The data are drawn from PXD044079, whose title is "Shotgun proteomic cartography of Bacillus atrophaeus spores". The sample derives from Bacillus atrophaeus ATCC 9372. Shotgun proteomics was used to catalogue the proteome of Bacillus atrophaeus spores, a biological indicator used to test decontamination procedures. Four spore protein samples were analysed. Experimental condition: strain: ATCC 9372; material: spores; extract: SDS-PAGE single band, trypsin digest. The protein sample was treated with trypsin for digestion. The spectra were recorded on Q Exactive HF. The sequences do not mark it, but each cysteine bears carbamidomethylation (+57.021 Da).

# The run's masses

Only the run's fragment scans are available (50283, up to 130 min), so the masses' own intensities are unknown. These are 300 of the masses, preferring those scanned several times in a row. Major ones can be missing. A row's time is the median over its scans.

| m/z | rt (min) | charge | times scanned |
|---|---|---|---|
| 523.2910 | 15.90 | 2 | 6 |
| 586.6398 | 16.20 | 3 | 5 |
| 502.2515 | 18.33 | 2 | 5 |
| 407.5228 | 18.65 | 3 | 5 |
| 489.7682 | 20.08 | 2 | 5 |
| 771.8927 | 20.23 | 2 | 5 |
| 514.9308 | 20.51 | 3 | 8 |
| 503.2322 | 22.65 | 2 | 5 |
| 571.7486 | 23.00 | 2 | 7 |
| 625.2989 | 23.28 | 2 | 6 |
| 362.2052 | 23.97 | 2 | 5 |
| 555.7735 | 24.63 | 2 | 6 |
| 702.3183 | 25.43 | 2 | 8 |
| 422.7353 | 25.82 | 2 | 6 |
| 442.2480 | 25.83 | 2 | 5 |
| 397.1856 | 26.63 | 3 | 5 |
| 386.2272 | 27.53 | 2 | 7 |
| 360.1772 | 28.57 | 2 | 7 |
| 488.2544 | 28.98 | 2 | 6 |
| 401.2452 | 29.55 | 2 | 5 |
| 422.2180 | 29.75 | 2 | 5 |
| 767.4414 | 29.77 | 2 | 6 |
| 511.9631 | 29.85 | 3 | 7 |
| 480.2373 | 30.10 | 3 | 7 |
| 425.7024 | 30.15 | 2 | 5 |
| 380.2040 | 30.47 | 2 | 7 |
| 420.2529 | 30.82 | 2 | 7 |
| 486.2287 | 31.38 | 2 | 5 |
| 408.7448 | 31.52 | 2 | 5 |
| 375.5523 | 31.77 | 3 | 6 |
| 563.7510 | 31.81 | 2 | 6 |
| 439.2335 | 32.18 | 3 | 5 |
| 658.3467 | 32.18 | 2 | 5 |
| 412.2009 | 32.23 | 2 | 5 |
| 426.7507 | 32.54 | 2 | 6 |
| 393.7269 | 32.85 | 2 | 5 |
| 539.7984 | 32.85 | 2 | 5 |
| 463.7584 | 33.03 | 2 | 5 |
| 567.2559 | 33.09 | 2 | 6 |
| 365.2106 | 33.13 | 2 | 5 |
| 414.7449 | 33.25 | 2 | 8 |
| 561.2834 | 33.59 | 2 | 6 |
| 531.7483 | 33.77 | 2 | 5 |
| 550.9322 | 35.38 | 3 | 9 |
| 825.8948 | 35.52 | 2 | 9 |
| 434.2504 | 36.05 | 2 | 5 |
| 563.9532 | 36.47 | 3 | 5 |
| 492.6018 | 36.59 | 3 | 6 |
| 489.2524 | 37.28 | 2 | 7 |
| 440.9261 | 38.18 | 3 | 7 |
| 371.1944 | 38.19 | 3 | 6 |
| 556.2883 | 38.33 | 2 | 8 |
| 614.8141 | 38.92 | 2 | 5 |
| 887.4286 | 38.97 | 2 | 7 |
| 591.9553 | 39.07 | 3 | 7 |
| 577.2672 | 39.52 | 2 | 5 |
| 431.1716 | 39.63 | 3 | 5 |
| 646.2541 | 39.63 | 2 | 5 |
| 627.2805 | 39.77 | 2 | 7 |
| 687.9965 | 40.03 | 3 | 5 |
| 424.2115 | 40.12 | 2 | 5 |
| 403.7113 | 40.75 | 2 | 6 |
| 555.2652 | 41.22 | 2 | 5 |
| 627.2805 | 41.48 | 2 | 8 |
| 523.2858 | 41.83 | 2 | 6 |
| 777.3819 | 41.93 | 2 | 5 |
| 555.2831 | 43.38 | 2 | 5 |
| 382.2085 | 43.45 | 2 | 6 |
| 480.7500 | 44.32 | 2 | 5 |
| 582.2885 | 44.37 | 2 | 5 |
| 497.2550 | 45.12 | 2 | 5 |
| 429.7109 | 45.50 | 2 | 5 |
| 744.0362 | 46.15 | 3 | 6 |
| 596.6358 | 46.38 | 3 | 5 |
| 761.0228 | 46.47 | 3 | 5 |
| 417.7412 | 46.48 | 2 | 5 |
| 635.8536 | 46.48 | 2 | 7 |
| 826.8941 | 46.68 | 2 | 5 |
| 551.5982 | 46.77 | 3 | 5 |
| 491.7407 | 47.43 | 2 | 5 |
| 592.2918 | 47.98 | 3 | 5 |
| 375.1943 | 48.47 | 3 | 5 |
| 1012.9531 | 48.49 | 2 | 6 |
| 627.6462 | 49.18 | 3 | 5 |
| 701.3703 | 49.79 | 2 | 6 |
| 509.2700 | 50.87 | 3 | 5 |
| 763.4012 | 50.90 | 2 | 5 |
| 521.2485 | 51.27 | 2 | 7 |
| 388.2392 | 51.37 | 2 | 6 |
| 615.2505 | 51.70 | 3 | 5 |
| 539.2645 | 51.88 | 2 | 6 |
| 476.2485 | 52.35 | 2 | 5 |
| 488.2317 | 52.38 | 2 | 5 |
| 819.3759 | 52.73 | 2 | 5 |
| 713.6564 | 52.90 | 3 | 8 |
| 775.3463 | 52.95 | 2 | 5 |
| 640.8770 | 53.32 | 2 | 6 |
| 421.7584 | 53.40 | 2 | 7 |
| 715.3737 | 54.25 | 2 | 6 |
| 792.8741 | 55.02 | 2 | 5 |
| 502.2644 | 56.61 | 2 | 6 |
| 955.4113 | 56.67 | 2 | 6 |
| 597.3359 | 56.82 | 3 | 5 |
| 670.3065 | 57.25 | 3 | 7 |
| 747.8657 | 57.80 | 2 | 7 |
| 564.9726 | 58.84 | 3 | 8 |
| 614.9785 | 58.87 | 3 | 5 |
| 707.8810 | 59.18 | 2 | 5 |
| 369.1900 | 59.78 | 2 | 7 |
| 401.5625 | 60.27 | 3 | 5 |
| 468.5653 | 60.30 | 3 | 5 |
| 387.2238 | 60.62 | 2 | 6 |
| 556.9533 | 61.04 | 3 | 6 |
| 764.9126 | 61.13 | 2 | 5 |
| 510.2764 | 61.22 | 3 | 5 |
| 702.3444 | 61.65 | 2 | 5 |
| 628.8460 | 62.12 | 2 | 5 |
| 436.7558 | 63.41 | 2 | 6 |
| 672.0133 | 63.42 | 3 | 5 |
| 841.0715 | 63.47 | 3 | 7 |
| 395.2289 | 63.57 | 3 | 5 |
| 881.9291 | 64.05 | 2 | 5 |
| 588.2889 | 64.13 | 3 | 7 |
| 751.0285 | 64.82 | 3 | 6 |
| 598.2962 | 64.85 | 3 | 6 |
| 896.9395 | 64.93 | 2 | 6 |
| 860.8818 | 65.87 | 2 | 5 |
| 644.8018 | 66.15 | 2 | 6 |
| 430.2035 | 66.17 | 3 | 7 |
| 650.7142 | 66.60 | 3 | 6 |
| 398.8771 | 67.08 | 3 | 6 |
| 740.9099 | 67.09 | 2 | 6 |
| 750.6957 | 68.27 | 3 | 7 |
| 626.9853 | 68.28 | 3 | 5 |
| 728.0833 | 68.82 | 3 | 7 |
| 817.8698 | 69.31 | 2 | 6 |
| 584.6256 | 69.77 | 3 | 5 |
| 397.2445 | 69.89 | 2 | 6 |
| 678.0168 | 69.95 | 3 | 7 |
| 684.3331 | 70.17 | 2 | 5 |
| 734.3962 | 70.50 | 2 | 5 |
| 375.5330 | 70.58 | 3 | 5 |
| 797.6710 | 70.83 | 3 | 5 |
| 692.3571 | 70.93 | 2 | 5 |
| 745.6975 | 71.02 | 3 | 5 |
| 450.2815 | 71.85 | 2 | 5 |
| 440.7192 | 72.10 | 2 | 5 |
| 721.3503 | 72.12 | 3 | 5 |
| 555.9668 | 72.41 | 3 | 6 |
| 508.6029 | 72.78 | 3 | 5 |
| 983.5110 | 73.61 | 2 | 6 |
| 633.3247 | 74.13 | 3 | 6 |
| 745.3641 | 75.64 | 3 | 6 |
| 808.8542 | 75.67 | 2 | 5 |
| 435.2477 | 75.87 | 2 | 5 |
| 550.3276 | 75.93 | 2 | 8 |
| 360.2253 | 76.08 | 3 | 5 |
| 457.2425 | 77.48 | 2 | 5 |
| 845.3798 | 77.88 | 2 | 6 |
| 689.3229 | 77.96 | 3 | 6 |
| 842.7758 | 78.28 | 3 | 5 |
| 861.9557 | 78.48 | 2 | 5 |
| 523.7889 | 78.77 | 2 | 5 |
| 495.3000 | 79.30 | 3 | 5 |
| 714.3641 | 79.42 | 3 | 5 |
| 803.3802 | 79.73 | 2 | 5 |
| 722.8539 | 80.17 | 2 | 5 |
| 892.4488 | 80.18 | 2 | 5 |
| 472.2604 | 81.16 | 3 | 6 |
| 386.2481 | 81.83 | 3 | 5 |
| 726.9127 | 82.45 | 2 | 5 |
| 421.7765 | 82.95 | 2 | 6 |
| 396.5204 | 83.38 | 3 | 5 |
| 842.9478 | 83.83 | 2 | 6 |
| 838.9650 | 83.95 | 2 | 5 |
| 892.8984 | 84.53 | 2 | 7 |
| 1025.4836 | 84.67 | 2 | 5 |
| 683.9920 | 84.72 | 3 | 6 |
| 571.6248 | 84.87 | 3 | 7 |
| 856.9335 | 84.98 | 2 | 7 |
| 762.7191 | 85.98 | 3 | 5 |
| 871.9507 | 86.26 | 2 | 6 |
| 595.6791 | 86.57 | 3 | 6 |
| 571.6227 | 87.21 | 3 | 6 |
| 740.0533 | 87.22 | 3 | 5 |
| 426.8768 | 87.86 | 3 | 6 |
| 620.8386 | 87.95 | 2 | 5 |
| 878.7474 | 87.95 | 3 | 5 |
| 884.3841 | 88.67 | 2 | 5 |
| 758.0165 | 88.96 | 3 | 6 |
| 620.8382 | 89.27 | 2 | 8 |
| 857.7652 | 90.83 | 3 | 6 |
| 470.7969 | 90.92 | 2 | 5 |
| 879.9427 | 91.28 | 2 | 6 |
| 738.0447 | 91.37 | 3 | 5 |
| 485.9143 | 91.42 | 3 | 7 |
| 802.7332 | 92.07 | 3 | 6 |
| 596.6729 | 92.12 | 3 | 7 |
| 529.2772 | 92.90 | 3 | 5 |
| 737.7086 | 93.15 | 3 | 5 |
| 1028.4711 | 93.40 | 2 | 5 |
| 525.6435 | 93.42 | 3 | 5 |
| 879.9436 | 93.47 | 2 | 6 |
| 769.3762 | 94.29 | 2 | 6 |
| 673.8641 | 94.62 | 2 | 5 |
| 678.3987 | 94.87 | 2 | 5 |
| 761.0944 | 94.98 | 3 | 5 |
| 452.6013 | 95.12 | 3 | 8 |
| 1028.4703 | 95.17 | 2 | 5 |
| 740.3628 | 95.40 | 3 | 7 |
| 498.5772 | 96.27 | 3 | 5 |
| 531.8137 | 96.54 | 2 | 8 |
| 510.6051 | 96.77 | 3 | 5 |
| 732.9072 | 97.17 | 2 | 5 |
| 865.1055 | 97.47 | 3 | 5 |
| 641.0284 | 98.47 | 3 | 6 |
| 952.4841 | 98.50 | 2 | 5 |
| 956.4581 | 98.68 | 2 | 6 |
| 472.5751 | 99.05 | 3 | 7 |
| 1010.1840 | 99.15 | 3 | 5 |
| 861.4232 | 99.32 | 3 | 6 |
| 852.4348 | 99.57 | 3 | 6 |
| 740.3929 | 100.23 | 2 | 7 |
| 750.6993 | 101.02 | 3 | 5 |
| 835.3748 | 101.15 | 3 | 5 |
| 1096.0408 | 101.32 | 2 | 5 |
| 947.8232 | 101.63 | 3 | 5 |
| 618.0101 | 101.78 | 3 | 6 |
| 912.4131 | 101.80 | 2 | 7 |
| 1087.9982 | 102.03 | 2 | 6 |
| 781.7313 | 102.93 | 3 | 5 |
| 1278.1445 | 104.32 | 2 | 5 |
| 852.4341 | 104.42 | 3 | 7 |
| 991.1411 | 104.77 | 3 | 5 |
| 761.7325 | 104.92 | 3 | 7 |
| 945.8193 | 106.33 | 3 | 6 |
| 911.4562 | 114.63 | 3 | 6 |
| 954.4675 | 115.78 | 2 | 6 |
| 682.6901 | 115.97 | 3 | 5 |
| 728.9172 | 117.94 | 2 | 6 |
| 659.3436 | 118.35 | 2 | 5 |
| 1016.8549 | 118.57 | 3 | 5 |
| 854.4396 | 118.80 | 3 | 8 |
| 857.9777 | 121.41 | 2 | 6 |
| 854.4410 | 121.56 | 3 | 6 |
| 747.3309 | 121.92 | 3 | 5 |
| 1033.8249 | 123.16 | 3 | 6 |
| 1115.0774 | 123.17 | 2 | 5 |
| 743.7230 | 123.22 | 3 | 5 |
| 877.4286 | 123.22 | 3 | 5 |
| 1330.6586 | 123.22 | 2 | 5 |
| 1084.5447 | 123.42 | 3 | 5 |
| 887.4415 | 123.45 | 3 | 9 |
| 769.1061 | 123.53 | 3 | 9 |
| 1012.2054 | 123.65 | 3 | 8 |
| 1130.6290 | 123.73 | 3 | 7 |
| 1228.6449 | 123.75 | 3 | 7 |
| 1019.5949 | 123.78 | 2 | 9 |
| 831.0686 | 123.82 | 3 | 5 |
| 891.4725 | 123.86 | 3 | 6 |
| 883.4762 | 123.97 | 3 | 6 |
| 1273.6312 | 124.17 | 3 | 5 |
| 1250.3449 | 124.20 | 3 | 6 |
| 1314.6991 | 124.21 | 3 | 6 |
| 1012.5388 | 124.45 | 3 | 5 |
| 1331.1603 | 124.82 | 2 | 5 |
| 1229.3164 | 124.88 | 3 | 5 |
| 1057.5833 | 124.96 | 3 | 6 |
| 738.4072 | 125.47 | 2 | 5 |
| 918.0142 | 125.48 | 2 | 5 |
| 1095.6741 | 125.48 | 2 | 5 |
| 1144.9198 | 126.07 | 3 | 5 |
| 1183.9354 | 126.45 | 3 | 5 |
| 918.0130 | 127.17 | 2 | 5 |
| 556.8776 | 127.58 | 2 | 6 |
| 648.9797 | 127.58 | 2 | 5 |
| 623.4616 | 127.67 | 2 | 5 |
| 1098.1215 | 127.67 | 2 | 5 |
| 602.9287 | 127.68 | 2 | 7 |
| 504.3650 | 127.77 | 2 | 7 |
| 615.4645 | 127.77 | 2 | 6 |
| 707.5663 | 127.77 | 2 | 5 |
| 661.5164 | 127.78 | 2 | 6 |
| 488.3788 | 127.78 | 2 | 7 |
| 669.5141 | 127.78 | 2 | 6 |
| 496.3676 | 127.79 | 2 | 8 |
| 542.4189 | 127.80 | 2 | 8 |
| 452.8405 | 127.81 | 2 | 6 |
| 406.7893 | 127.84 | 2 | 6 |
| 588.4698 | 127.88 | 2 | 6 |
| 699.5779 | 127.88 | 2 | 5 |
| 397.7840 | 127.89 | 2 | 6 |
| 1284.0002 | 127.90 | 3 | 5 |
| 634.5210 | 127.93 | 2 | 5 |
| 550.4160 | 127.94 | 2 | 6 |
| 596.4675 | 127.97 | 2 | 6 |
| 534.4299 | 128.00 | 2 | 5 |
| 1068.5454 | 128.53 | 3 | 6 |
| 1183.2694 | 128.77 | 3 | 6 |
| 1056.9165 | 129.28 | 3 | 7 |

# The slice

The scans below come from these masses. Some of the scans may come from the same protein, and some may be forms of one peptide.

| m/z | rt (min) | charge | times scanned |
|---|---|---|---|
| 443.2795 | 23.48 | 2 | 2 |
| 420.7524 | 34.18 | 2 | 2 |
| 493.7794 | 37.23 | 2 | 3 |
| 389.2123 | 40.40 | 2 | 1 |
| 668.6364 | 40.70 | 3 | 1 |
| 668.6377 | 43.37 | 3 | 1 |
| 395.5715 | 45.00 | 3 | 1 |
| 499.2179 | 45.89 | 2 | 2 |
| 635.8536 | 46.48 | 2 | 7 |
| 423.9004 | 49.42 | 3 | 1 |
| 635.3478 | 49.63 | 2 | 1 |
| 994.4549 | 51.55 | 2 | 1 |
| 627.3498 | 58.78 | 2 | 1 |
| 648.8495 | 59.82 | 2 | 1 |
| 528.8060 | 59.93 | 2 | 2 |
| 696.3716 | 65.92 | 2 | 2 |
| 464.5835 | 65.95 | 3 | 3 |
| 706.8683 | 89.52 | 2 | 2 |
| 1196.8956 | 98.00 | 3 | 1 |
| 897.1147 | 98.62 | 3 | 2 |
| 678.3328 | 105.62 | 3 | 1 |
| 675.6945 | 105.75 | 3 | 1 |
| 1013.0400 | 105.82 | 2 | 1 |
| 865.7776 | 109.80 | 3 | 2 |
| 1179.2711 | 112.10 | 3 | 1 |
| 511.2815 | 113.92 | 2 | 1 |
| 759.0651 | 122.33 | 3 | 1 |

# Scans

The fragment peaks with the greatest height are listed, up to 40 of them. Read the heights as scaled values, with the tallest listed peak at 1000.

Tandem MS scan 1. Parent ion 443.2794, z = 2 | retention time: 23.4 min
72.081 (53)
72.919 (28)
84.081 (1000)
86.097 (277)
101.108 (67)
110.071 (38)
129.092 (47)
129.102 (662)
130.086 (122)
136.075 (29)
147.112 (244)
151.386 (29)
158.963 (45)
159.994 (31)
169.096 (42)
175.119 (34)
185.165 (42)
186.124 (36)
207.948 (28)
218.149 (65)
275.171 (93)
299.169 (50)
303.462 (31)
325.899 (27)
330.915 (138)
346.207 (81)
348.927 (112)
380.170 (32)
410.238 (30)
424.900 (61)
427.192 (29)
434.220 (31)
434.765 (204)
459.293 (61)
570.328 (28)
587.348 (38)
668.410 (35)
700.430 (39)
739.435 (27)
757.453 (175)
Ion assignments:
147.112  y1
218.149  y2
275.171  y3
346.207  y4
459.293  y5
587.348  y6
700.430  y7
757.453  y8
186.124  b2
668.410  b7
739.435  b8
129.102  y1-H2O
130.086  y1-NH3
570.328  y6-NH3
169.096  b2-NH3
410.238  b4-NH3
101.108  a1
434.765  parent-NH3++
299.169  int. GLQ
84.081  immonium K-NH3
86.097  immonium L/I
Call: KGLQLAGAK, firm

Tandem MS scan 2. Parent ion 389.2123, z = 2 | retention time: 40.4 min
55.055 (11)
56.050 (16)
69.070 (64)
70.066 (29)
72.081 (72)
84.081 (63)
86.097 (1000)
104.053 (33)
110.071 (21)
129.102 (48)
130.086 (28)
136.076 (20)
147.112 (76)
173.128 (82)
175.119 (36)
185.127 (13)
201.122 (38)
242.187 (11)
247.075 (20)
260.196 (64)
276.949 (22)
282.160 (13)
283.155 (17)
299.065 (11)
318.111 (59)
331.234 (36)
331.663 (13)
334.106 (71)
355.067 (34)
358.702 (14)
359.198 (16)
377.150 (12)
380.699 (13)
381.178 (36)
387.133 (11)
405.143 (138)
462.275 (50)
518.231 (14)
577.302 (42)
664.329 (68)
Ion assignments:
147.112  y1
260.196  y2
331.234  y3
462.275  y4
577.302  y5
664.329  y6
201.122  b2
518.231  b5
129.102  y1-H2O
130.086  y1-NH3
242.187  y2-H2O
173.128  a2
380.699  parent-NH3++
185.127  int. AI
247.075  int. DM
318.111  int. DMA
334.106  int. SDM
405.143  int. SDMA
84.081  immonium K-NH3
86.097  immonium L/I
104.053  immonium M
Call: ISDMAIK, firm

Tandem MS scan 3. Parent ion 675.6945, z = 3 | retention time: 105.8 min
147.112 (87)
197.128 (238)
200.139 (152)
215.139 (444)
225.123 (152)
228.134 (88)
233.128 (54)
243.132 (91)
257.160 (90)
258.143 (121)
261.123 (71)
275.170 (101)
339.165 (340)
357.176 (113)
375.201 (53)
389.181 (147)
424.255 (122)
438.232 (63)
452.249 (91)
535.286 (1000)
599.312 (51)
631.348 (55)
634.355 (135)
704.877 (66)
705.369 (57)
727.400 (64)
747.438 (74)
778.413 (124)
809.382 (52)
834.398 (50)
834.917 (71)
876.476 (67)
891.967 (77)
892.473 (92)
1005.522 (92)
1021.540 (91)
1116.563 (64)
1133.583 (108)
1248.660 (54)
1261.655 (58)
Ion assignments:
147.112  y1
275.170  y2
438.232  y3
535.286  y4
634.355  y5
747.438  y6
876.476  y7
1005.522  y8
1133.583  y9
1261.655  y10
631.348  y10++
704.877  y11++
778.413  y12++
891.967  y14++
243.132  b2
357.176  b3
257.160  y2-H2O
258.143  y2-NH3
1116.563  y9-NH3
225.123  b2-H2O
339.165  b3-H2O
452.249  b4-H2O
599.312  b5-H2O
215.139  a2
197.128  int. VP
200.139  int. IN-CO
228.134  int. IN
233.128  int. PY-CO
261.123  int. PY
375.201  int. NIF
389.181  int. PYQ
892.473  y14++ isotope
Call: EINIFFKQEELVPYQK, firm

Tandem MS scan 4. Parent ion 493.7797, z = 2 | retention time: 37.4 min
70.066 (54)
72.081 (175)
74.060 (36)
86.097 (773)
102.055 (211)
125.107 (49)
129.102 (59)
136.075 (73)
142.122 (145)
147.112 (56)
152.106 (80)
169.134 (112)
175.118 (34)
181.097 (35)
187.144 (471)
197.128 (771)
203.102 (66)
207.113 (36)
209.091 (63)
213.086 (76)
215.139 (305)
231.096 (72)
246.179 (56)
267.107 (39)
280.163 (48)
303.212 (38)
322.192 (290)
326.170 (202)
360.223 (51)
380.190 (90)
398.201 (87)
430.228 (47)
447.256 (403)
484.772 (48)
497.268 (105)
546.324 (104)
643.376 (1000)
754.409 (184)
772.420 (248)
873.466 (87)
Ion assignments:
147.112  y1
246.179  y2
360.223  y3
447.256  y4
546.324  y5
643.376  y6
322.192  y6++
772.420  y7
873.466  y8
215.139  b2
129.102  y1-H2O
430.228  y4-NH3
754.409  y7-H2O
197.128  b2-H2O
326.170  b3-H2O
187.144  a2
484.772  parent-H2O++
203.102  int. TE-CO
213.086  int. TE-H2O
231.096  int. TE
398.201  int. PVSN
497.268  int. PVSNV
70.066  immonium P
72.081  immonium V
74.060  immonium T
86.097  immonium L/I
102.055  immonium E
Call: LTEPVSNVK, firm

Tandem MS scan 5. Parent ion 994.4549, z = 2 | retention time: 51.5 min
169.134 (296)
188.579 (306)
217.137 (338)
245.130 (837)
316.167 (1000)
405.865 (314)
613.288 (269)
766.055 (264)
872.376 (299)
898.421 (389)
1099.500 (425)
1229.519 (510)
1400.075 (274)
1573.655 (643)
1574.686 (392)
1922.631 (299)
Ion assignments:
898.421  y7
1229.519  y10
1573.655  y13
872.376  y15++
245.130  b2
316.167  b3
613.288  b6-H2O
217.137  a2
Call: LMAVSEQMAENHYAEHK, good

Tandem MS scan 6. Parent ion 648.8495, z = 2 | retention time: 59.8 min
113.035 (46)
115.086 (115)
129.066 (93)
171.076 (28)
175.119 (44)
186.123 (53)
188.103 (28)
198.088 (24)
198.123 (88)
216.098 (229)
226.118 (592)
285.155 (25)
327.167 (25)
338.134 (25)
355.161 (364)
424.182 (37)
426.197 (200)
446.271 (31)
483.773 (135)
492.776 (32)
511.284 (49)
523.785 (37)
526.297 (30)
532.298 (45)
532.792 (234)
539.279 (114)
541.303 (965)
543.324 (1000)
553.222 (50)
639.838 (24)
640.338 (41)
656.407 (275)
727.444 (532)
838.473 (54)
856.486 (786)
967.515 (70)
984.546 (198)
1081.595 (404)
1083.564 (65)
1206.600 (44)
Ion assignments:
175.119  y1
446.271  y4
543.324  y5
656.407  y6
727.444  y7
856.486  y8
984.546  y9
492.776  y9++
1081.595  y10
541.303  y10++
216.098  b2
526.297  y5-NH3
838.473  y8-H2O
967.515  y9-NH3
483.773  y9-H2O++
532.298  y10-H2O++
532.792  y10-NH3++
198.088  b2-H2O
424.182  b4-NH3
553.222  b5-NH3
188.103  a2
285.155  a3
639.838  parent-H2O++
640.338  parent-NH3++
198.123  int. PQ-CO
226.118  int. PQ
355.161  int. PQE
426.197  int. PQEA
539.279  int. PQEAL
Call: TNPQEALPGTIR, firm

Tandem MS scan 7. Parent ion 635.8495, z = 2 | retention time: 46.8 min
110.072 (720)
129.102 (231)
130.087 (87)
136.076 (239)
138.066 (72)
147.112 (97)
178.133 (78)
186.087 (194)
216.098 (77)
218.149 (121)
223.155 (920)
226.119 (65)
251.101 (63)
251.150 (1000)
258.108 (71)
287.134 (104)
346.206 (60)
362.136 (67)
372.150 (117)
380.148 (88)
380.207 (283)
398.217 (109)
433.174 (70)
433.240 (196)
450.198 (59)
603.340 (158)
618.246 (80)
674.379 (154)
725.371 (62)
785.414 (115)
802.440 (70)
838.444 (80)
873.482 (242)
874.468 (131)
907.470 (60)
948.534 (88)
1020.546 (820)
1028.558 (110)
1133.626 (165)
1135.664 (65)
Ion assignments:
147.112  y1
218.149  y2
346.206  y3
433.240  y4
603.340  y6
674.379  y7
802.440  y8
873.482  y9
1020.546  y10
1133.626  y11
251.150  b2
398.217  b3
725.371  b7
129.102  y1-H2O
130.087  y1-NH3
785.414  y8-NH3
380.207  b3-H2O
907.470  b9-H2O
223.155  a2
216.098  int. SQ
287.134  int. SQA
110.072  immonium H
Call: HLFAQAGLSQAK, firm

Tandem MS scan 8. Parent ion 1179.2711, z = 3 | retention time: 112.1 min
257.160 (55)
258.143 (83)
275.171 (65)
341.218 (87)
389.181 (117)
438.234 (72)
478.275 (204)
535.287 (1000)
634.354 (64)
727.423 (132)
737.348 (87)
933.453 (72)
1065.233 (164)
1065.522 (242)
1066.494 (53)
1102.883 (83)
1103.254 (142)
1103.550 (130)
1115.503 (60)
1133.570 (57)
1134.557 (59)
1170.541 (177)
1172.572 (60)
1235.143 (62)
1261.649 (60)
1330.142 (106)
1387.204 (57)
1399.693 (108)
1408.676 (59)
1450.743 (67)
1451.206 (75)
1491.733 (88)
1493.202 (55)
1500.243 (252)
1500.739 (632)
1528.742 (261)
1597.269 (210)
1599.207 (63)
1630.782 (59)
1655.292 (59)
Ion assignments:
275.171  y2
438.234  y3
535.287  y4
634.354  y5
1133.570  y9
1528.742  y26++
1597.269  y27++
1102.883  y28+++
341.218  b3
478.275  b4
737.348  b7
933.453  b17++
1450.743  b25++
1500.243  b26++
257.160  y2-H2O
258.143  y2-NH3
1491.733  b14-H2O
389.181  int. PYQ
1500.739  b26++ isotope
Call: NIIHGSDSLESAEREINIFFKQEELVPYQK selected as M+2, good

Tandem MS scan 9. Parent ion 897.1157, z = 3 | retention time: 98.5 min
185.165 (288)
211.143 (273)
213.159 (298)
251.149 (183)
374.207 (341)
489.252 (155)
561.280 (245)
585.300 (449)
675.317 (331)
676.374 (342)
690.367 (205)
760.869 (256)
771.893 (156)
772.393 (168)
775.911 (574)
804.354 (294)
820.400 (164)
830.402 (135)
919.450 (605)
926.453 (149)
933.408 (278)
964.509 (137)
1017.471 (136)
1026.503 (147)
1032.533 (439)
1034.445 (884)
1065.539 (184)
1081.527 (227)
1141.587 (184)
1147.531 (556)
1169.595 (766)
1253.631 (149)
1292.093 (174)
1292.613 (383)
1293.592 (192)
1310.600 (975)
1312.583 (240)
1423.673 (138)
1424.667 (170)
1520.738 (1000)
Ion assignments:
489.252  y3
675.317  y5
804.354  y6
933.408  y7
1034.445  y8
1147.531  y9
1310.600  y10
1423.673  y11
1520.738  y12
760.869  y12++
919.450  b8
1032.533  b9
1169.595  b10
585.300  b10++
690.367  b12++
771.893  b13++
1292.613  y10-H2O
1293.592  y10-NH3
820.400  y13-H2O++
211.143  int. PI
251.149  int. IH
374.207  int. PIY
772.393  b13++ isotope
1424.667  y11 isotope
Call: ALNTEKFDIHPIYITEEGEWQR, firm

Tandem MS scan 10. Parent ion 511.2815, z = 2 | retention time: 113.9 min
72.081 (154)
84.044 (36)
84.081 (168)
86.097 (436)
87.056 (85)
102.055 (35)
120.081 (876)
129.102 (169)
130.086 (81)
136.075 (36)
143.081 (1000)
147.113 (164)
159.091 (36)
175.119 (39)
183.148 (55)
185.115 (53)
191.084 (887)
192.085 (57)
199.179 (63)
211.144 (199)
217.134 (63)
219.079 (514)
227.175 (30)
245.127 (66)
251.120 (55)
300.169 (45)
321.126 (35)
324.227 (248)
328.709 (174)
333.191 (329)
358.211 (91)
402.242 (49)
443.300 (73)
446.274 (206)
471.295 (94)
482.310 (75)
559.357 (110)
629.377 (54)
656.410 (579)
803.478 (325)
Ion assignments:
147.113  y1
333.191  y2
446.274  y3
559.357  y4
656.410  y5
328.709  y5++
803.478  y6
402.242  y6++
219.079  b2
129.102  y1-H2O
130.086  y1-NH3
191.084  a2
183.148  int. PL-CO
199.179  int. LL-CO
211.144  int. PL
217.134  int. FP-CO
227.175  int. LL
245.127  int. FP
300.169  int. LW
324.227  int. PLL
358.211  int. FPL
471.295  int. FPLL
84.081  immonium K-NH3
86.097  immonium L/I
120.081  immonium F
159.091  immonium W
Call: SMFPLLWK, firm

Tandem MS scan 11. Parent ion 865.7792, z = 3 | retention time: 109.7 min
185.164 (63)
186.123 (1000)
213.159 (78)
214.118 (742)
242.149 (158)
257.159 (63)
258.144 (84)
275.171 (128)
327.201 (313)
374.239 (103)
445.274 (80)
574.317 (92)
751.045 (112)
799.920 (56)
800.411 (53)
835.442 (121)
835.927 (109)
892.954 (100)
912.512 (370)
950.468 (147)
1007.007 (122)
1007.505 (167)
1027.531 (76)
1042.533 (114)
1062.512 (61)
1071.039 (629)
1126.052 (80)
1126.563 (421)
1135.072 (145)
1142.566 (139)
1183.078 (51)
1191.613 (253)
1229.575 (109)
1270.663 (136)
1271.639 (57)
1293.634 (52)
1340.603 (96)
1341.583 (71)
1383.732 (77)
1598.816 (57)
Ion assignments:
275.171  y2
374.239  y3
445.274  y4
574.317  y5
912.512  y8
1027.531  y9
1142.566  y10
1270.663  y11
1383.732  y12
799.920  y15++
835.442  y16++
892.954  y17++
950.468  y18++
1007.007  y19++
1042.533  y20++
1071.039  y21++
1135.072  y22++
1191.613  y23++
214.118  b2
327.201  b3
257.159  y2-H2O
258.144  y2-NH3
1062.512  y21-NH3++
1126.052  y22-H2O++
1126.563  y22-NH3++
186.123  a2
185.164  int. VI-CO
213.159  int. VI
242.149  int. IQ
1007.505  y19++ isotope
Call: NVIQGALDDAGSALKDDPLQEAVQK, firm

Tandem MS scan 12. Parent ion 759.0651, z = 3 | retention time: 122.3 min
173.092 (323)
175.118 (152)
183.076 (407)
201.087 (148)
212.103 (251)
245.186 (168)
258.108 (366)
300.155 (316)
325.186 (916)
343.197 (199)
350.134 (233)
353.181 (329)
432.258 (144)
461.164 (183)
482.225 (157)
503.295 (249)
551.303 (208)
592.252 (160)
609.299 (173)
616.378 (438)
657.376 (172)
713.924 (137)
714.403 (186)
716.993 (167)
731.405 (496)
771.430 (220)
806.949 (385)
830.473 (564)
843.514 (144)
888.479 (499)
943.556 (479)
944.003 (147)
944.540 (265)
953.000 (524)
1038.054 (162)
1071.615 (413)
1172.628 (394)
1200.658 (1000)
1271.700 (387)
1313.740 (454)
Ion assignments:
175.118  y1
432.258  y3
503.295  y4
616.378  y5
731.405  y6
830.473  y7
943.556  y8
1071.615  y9
1200.658  y10
1313.740  y11
657.376  y11++
771.430  y13++
806.949  y14++
888.479  y15++
953.000  y16++
1038.054  y18++
201.087  b2
258.108  b3
944.003  y16-H2O++
183.076  b2-H2O
353.181  b4-H2O
482.225  b5-H2O
173.092  a2
300.155  int. GIE
350.134  int. YAD
Call: EAGIEYADLIEQLVDLAKER, firm

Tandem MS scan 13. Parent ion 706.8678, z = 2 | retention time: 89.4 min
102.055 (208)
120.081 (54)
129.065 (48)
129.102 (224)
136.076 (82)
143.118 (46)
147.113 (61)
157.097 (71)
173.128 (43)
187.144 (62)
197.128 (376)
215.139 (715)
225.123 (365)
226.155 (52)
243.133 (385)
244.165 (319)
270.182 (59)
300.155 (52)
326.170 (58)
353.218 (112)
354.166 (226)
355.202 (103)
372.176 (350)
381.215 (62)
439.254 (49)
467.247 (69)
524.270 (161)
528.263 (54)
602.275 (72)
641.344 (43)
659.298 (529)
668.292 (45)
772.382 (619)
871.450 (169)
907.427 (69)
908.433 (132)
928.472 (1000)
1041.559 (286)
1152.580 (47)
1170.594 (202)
Ion assignments:
147.113  y1
244.165  y2
602.275  y5
659.298  y6
772.382  y7
871.450  y8
928.472  y9
1041.559  y10
1170.594  y11
243.133  b2
372.176  b3
641.344  b6
129.102  y1-H2O
226.155  y2-H2O
1152.580  y11-H2O
225.123  b2-H2O
354.166  b3-H2O
467.247  b4-H2O
524.270  b5-H2O
102.055  a1
215.139  a2
157.097  int. GV
270.182  int. IGV
300.155  int. EIG
Call: EIEIGVLGNDEPK, firm

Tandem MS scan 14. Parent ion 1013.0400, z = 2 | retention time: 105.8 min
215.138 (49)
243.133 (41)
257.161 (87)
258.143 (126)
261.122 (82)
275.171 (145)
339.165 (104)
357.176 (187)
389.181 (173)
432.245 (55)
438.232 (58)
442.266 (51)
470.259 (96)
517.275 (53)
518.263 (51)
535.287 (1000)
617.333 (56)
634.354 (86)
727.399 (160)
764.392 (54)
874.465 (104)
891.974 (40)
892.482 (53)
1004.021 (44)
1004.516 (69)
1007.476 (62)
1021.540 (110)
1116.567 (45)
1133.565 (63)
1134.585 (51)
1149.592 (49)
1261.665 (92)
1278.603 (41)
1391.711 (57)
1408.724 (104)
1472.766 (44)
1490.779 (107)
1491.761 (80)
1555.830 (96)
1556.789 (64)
The same neutral mass as scan 3, in a different charge state and at about the same time. Recurring here: scan 3's b3, y2, y3, y4, y5, y9, y10 and y14++.
Ion assignments:
275.171  y2
438.232  y3
535.287  y4
634.354  y5
1133.565  y9
1261.665  y10
1408.724  y11
1555.830  y12
891.974  y14++
243.133  b2
357.176  b3
470.259  b4
617.333  b5
764.392  b6
892.482  b7
1149.592  b9
1391.711  b11
1490.779  b12
257.161  y2-H2O
258.143  y2-NH3
517.275  y4-H2O
518.263  y4-NH3
1116.567  y9-NH3
339.165  b3-H2O
874.465  b7-H2O
1472.766  b12-H2O
215.138  a2
442.266  a4
1004.021  parent-H2O++
1004.516  parent-NH3++
261.122  int. PY
389.181  int. PYQ
Call: EINIFFKQEELVPYQK, firm

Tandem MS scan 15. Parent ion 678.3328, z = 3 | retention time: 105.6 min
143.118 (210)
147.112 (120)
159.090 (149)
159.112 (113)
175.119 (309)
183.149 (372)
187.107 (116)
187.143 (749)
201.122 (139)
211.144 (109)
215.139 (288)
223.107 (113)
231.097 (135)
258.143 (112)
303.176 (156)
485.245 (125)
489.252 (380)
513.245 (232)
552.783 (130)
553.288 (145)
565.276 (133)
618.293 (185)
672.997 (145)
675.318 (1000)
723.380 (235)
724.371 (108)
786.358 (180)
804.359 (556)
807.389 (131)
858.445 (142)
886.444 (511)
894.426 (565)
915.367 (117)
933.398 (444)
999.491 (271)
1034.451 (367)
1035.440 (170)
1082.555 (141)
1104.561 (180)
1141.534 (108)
Compared with scan 9, the neutral mass is about 656.35 Da lighter. The peaks in common include scan 9's y3, y5, y6, y7 and y8. Moved by the same mass: scan 9's b10 to 513.245 (b4 here).
Ion assignments:
175.119  y1
303.176  y2
489.252  y3
618.293  y4
675.318  y5
804.359  y6
933.398  y7
1034.451  y8
513.245  b4
723.380  b6
886.444  b7
786.358  y6-H2O
1082.555  b9-H2O
485.245  a4
858.445  a7
183.149  int. PI-CO
187.143  int. IT-CO
211.144  int. PI
215.139  int. IT
231.097  int. TE
159.090  immonium W
Call: FDIHPIYITEEGEWQR, firm

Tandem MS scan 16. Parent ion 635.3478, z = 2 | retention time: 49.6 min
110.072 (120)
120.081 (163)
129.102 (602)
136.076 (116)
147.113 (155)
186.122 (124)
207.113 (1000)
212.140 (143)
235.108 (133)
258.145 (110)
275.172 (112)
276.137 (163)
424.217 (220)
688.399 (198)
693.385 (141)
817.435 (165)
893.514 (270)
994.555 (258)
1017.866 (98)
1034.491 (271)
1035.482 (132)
Ion assignments:
147.113  y1
424.217  y4
693.385  y7
893.514  y9
994.555  y10
276.137  b2
129.102  y1-H2O
186.122  y2-H2O
212.140  b2-CH4SO
258.145  int. SLG
136.076  immonium Y
Call: M(+15.99)KTSLGLVYGGK, good

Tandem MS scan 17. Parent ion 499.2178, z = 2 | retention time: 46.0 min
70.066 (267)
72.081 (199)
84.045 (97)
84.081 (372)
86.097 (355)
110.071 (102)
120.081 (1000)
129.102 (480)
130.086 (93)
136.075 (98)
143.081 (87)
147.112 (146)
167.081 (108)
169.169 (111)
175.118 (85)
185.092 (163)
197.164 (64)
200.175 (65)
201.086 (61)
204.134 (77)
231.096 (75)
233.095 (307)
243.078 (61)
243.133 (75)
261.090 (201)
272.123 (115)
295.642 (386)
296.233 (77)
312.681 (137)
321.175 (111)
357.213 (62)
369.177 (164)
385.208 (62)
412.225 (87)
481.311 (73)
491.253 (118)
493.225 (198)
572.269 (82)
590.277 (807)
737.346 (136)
Ion assignments:
147.112  y1
321.175  y3
493.225  y5
590.277  y6
295.642  y6++
737.346  y7
369.177  y7++
261.090  b2
129.102  y1-H2O
130.086  y1-NH3
572.269  y6-H2O
243.078  b2-H2O
233.095  a2
70.066  immonium P
84.045  immonium E-H2O
84.081  immonium K-NH3
120.081  immonium F
Call: EMFPGDSSK, firm

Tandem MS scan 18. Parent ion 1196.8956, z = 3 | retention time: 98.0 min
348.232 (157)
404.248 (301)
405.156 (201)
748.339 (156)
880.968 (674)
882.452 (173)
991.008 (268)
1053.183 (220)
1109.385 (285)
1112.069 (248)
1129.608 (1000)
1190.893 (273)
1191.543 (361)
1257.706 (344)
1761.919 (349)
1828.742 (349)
Ion assignments:
404.248  y4
1129.608  y12
1257.706  y13
880.968  y17++
991.008  y19++
1112.069  y21++
1109.385  b9
1828.742  b15
1190.893  parent-H2O+++
405.156  int. PCF
Call: SSEECCEQVEKELGYPCFVKPANLGSSVGISK, tentative

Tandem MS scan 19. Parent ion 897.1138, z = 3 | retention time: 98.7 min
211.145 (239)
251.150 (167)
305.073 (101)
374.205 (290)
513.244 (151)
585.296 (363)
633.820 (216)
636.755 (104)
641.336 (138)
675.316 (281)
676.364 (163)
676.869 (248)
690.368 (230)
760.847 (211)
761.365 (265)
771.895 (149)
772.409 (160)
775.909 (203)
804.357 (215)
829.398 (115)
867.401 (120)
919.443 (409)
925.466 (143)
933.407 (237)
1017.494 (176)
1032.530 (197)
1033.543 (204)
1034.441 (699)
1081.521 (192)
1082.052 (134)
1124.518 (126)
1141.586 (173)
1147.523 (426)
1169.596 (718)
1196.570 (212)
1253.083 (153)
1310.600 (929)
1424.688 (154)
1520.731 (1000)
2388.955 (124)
The same precursor as scan 9 and at about the same time. Recurring here: that scan's b13++, y5, y6, y7, y8, y9, y10 and y12.
Ion assignments:
675.316  y5
804.357  y6
933.407  y7
1034.441  y8
1147.523  y9
1310.600  y10
1520.731  y12
829.398  y13++
1253.083  y20++
919.443  b8
1032.530  b9
1169.596  b10
585.296  b10++
633.820  b11++
690.368  b12++
771.895  b13++
1141.586  a10
211.145  int. PI
251.150  int. IH
374.205  int. PIY
513.244  int. FDIH
1033.543  b9 isotope
Call: ALNTEKFDIHPIYITEEGEWQR, firm

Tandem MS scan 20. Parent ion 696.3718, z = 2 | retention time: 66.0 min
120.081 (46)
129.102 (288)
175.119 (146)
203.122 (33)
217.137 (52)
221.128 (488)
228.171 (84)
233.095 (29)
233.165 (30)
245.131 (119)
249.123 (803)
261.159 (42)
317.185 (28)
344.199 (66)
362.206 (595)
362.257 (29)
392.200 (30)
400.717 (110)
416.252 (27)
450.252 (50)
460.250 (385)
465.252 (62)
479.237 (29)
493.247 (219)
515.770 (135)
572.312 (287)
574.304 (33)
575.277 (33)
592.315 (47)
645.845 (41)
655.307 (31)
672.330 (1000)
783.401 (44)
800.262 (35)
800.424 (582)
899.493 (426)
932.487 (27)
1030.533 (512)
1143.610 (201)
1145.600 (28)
Ion assignments:
175.119  y1
460.250  y4
575.277  y5
672.330  y6
800.424  y7
400.717  y7++
899.493  y8
450.252  y8++
1030.533  y9
515.770  y9++
1143.610  y10
572.312  y10++
645.845  y11++
249.123  b2
362.206  b3
493.247  b4
592.315  b5
932.487  b8
655.307  y6-NH3
783.401  y7-NH3
392.200  y7-NH3++
344.199  b3-H2O
574.304  b5-H2O
221.128  a2
465.252  a4
217.137  int. IM-CO
228.171  int. VK
233.165  int. FI-CO
245.131  int. IM
261.159  int. FI
120.081  immonium F
Call: TFIMVKPDGVER, firm

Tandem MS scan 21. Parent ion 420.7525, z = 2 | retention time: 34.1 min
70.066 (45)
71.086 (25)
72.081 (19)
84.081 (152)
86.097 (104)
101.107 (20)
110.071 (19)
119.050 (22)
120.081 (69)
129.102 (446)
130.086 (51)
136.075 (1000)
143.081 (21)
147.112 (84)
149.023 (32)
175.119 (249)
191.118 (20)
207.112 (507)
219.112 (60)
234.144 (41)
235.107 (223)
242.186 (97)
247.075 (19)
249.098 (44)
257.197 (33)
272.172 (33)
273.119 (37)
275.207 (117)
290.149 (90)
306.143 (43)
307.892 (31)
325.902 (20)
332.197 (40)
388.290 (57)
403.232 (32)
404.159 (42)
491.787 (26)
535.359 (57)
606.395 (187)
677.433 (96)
Ion assignments:
147.112  y1
275.207  y2
388.290  y3
535.359  y4
606.395  y5
677.433  y6
235.107  b2
306.143  b3
129.102  y1-H2O
130.086  y1-NH3
257.197  y2-H2O
207.112  a2
143.081  int. AA
191.118  int. AF-CO
219.112  int. AF
242.186  int. LK
290.149  int. AAF
332.197  int. AFL
403.232  int. AAFL
84.081  immonium K-NH3
86.097  immonium L/I
101.107  immonium K
120.081  immonium F
136.075  immonium Y
Call: YAAFLKK, firm

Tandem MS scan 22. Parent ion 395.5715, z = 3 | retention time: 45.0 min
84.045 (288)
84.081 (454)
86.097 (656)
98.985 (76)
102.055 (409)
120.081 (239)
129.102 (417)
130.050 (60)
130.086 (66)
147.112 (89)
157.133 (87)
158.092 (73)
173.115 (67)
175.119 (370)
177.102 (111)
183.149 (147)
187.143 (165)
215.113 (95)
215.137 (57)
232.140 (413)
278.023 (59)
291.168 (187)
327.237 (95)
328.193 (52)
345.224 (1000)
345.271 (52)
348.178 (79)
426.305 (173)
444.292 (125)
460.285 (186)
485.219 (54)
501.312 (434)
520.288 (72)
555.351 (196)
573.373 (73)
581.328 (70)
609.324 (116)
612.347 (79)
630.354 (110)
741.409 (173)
Ion assignments:
175.119  y1
232.140  y2
345.224  y3
173.115  y3++
444.292  y4
501.312  y5
630.354  y6
327.237  b3
426.305  b4
555.351  b5
741.409  b7
158.092  y1-NH3
215.113  y2-NH3
328.193  y3-NH3
612.347  y6-H2O
520.288  y10-NH3++
84.045  immonium E-H2O
84.081  immonium K-NH3
86.097  immonium L/I
102.055  immonium E
Call: KVVVEEGVIGR, firm

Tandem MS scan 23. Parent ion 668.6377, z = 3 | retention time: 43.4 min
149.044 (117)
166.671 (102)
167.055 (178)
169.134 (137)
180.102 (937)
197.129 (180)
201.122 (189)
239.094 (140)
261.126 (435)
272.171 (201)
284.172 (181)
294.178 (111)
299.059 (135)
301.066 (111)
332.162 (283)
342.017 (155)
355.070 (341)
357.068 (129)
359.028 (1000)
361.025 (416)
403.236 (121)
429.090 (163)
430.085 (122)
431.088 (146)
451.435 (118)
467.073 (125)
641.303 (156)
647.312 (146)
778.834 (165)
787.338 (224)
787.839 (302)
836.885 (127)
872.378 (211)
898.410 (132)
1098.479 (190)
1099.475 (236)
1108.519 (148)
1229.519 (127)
Compared with scan 5, this peptide measures about 16.00 Da heavier. The peaks in common include that scan's y7, y10 and y15++. Moved by the same mass: that scan's b2 to 261.126, b3 to 332.162.
Ion assignments:
284.172  y2
898.410  y7
1098.479  y9
1229.519  y10
787.338  y13++
836.885  y14++
872.378  y15++
261.126  b2
332.162  b3
647.312  b6
778.834  y13-NH3++
197.129  b2-CH4SO
787.839  b14-NH3++
1099.475  y9 isotope
Call: LM(+15.99)AVSEQMAENHYAEHK, firm

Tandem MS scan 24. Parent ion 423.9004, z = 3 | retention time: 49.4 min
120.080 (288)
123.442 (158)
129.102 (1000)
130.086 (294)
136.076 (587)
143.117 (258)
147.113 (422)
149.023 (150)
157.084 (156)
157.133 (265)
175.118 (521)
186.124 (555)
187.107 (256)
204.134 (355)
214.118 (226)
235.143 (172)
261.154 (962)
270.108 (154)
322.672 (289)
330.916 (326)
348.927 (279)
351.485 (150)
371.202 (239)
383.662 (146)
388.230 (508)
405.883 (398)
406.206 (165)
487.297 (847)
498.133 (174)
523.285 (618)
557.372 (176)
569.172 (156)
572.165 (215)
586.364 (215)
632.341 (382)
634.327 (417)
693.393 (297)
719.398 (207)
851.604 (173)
Ion assignments:
147.113  y1
204.134  y2
261.154  y3
523.285  y5
693.393  y7
634.327  b6
129.102  y1-H2O
130.086  y1-NH3
186.124  y2-H2O
187.107  y2-NH3
406.206  y4-H2O
136.076  immonium Y
Call: M(+15.99)KTSLGLVYGGK, firm

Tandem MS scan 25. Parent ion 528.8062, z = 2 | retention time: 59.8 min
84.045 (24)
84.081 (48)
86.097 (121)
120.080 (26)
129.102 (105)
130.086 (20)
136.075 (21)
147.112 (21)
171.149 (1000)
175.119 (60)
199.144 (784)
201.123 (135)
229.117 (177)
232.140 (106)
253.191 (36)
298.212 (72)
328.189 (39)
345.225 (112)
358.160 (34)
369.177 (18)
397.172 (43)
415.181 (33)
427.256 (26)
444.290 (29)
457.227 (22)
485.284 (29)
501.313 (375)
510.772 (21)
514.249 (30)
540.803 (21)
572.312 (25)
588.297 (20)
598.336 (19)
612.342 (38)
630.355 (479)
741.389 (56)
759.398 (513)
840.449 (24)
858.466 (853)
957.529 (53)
Compared with scan 22, this peptide measures about 128.09 Da lighter. Shared peaks include scan 22's y1, y2, y3, y4, y5 and y6. Moved by the same mass: that scan's b3 to 199.144 (b2 here), b4 to 298.212 (b3 here), b5 to 427.256 (b4 here).
Ion assignments:
175.119  y1
232.140  y2
345.225  y3
444.290  y4
501.313  y5
630.355  y6
759.398  y7
858.466  y8
957.529  y9
199.144  b2
298.212  b3
427.256  b4
612.342  y6-H2O
741.389  y7-H2O
840.449  y8-H2O
171.149  a2
201.123  int. VE-CO
229.117  int. VE
358.160  int. VEE
415.181  int. VEEG
457.227  int. VVEE
84.045  immonium E-H2O
86.097  immonium L/I
Call: VVVEEGVIGR, firm

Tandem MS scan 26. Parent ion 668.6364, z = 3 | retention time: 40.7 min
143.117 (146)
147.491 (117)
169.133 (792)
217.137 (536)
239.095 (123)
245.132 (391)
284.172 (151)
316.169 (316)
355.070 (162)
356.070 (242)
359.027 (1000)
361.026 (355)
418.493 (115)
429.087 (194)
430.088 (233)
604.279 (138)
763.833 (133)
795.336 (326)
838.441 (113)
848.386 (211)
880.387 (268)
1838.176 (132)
Relative to scan 5, the neutral mass is about 15.99 Da heavier. The peaks in common include scan 5's b2 and b3. Shifted by that mass, divided by the ion's charge: scan 5's y15++ to 880.387.
Ion assignments:
284.172  y2
795.336  y13++
880.387  y15++
245.132  b2
316.169  b3
848.386  y15-CH4SO++
217.137  a2
Call: LMAVSEQM(+15.99)AENHYAEHK, good

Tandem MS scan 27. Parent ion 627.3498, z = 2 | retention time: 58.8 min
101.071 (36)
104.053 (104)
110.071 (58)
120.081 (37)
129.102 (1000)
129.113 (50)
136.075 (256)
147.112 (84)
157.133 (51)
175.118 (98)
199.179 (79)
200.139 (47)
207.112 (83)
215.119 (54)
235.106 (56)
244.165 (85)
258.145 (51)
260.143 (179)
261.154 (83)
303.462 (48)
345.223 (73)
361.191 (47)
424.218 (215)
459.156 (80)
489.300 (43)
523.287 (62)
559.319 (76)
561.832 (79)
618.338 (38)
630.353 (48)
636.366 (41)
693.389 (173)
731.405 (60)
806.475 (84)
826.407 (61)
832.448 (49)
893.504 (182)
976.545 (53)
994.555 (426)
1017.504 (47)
Compared with scan 24, the neutral mass is about 15.99 Da lighter. The peaks in common include scan 24's y1, y3, y5 and y7. Moved by the same mass: scan 24's b6 to 618.338.
Ion assignments:
147.112  y1
261.154  y3
424.218  y4
523.287  y5
636.366  y6
693.389  y7
806.475  y8
893.504  y9
994.555  y10
561.832  y11++
260.143  b2
361.191  b3
618.338  b6
731.405  b7
129.102  y1-H2O
976.545  y10-H2O
258.145  int. SLG
104.053  immonium M
136.075  immonium Y
Call: MKTSLGLVYGGK, firm

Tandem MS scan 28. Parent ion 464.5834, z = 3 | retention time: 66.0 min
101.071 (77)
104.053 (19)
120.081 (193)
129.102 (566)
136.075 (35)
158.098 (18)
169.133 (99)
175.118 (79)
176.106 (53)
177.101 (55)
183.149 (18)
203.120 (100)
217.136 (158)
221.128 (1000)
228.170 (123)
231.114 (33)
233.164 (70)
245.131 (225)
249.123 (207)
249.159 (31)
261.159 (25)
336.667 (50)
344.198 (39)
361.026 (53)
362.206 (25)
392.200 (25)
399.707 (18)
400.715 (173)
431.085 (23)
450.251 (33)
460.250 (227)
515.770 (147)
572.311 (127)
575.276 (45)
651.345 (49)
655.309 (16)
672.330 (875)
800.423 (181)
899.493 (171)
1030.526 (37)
The same neutral mass as scan 20, at another charge and at about the same time. The peaks in common include scan 20's y6, y7, y7++, y8, y8++, y9, y9++ and y10++.
Ion assignments:
175.118  y1
460.250  y4
575.276  y5
672.330  y6
336.667  y6++
800.423  y7
400.715  y7++
899.493  y8
450.251  y8++
1030.526  y9
515.770  y9++
572.311  y10++
249.123  b2
362.206  b3
655.309  y6-NH3
392.200  y7-NH3++
231.114  b2-H2O
344.198  b3-H2O
221.128  a2
217.136  int. IM-CO
228.170  int. VK
233.164  int. FI-CO
245.131  int. IM
261.159  int. FI
104.053  immonium M
120.081  immonium F
Call: TFIMVKPDGVER, firm

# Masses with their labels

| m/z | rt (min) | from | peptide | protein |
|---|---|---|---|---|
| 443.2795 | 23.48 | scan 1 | KGLQLAGAK | ndk |
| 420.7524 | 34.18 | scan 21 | YAAFLKK | ddl |
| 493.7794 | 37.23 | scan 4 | LTEPVSNVK | ddl |
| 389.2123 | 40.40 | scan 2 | ISDMAIK | ddl |
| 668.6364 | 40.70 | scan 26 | LMAVSEQM(+15.99)AENHYAEHK | ndk |
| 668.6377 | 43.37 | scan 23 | LM(+15.99)AVSEQMAENHYAEHK | ndk |
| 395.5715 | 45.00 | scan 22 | KVVVEEGVIGR | ddl |
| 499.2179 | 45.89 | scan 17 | EMFPGDSSK | ddl |
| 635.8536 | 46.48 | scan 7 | HLFAQAGLSQAK | ddl |
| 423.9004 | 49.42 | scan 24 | M(+15.99)KTSLGLVYGGK | ddl |
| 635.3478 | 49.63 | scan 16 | M(+15.99)KTSLGLVYGGK | ddl |
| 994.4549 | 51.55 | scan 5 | LMAVSEQMAENHYAEHK | ndk |
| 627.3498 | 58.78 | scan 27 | MKTSLGLVYGGK | ddl |
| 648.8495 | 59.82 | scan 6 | TNPQEALPGTIR | ndk |
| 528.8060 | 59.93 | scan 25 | VVVEEGVIGR | ddl |
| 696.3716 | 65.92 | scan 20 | TFIMVKPDGVER | ndk |
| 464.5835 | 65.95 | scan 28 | TFIMVKPDGVER | ndk |
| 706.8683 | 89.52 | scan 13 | EIEIGVLGNDEPK | ddl |
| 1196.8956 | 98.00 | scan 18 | SSEECCEQVEKELGYPCFVKPANLGSSVGISK (uncertain) | ddl, if the peptide is right |
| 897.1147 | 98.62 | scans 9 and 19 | ALNTEKFDIHPIYITEEGEWQR | ddl |
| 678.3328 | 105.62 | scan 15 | FDIHPIYITEEGEWQR | ddl |
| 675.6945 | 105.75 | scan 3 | EINIFFKQEELVPYQK | ndk |
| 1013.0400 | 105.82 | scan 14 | EINIFFKQEELVPYQK | ndk |
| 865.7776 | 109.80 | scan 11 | NVIQGALDDAGSALKDDPLQEAVQK | Small acid-soluble spore protein J (A0ABM5M152) |
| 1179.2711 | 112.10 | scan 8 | NIIHGSDSLESAEREINIFFKQEELVPYQK selected as M+2 | ndk |
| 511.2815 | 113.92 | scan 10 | SMFPLLWK | ddl |
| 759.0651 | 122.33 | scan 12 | EAGIEYADLIEQLVDLAKER | ddl |

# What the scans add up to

- Scans 1, 3, 5, 6, 8, 14, 20, 23, 26 and 28: 6 peptides of Nucleoside diphosphate kinase (ndk, A0ABM5LXW5). These scans cover residues 4-15, 28-53, 91-102 and 112-141 of its 148 residues.
- Scans 2, 4, 7, 9, 10, 12, 13, 15, 16, 17, 19, 21, 22, 24, 25 and 27: 13 peptides of D-alanine--D-alanine ligase (ddl, A0ABM5M4P5). These scans cover residues 1-12, 29-50, 54-62, 81-89, 141-159, 215-238, 279-285 and 323-350 of its 361 residues. Scan 18 may belong here too.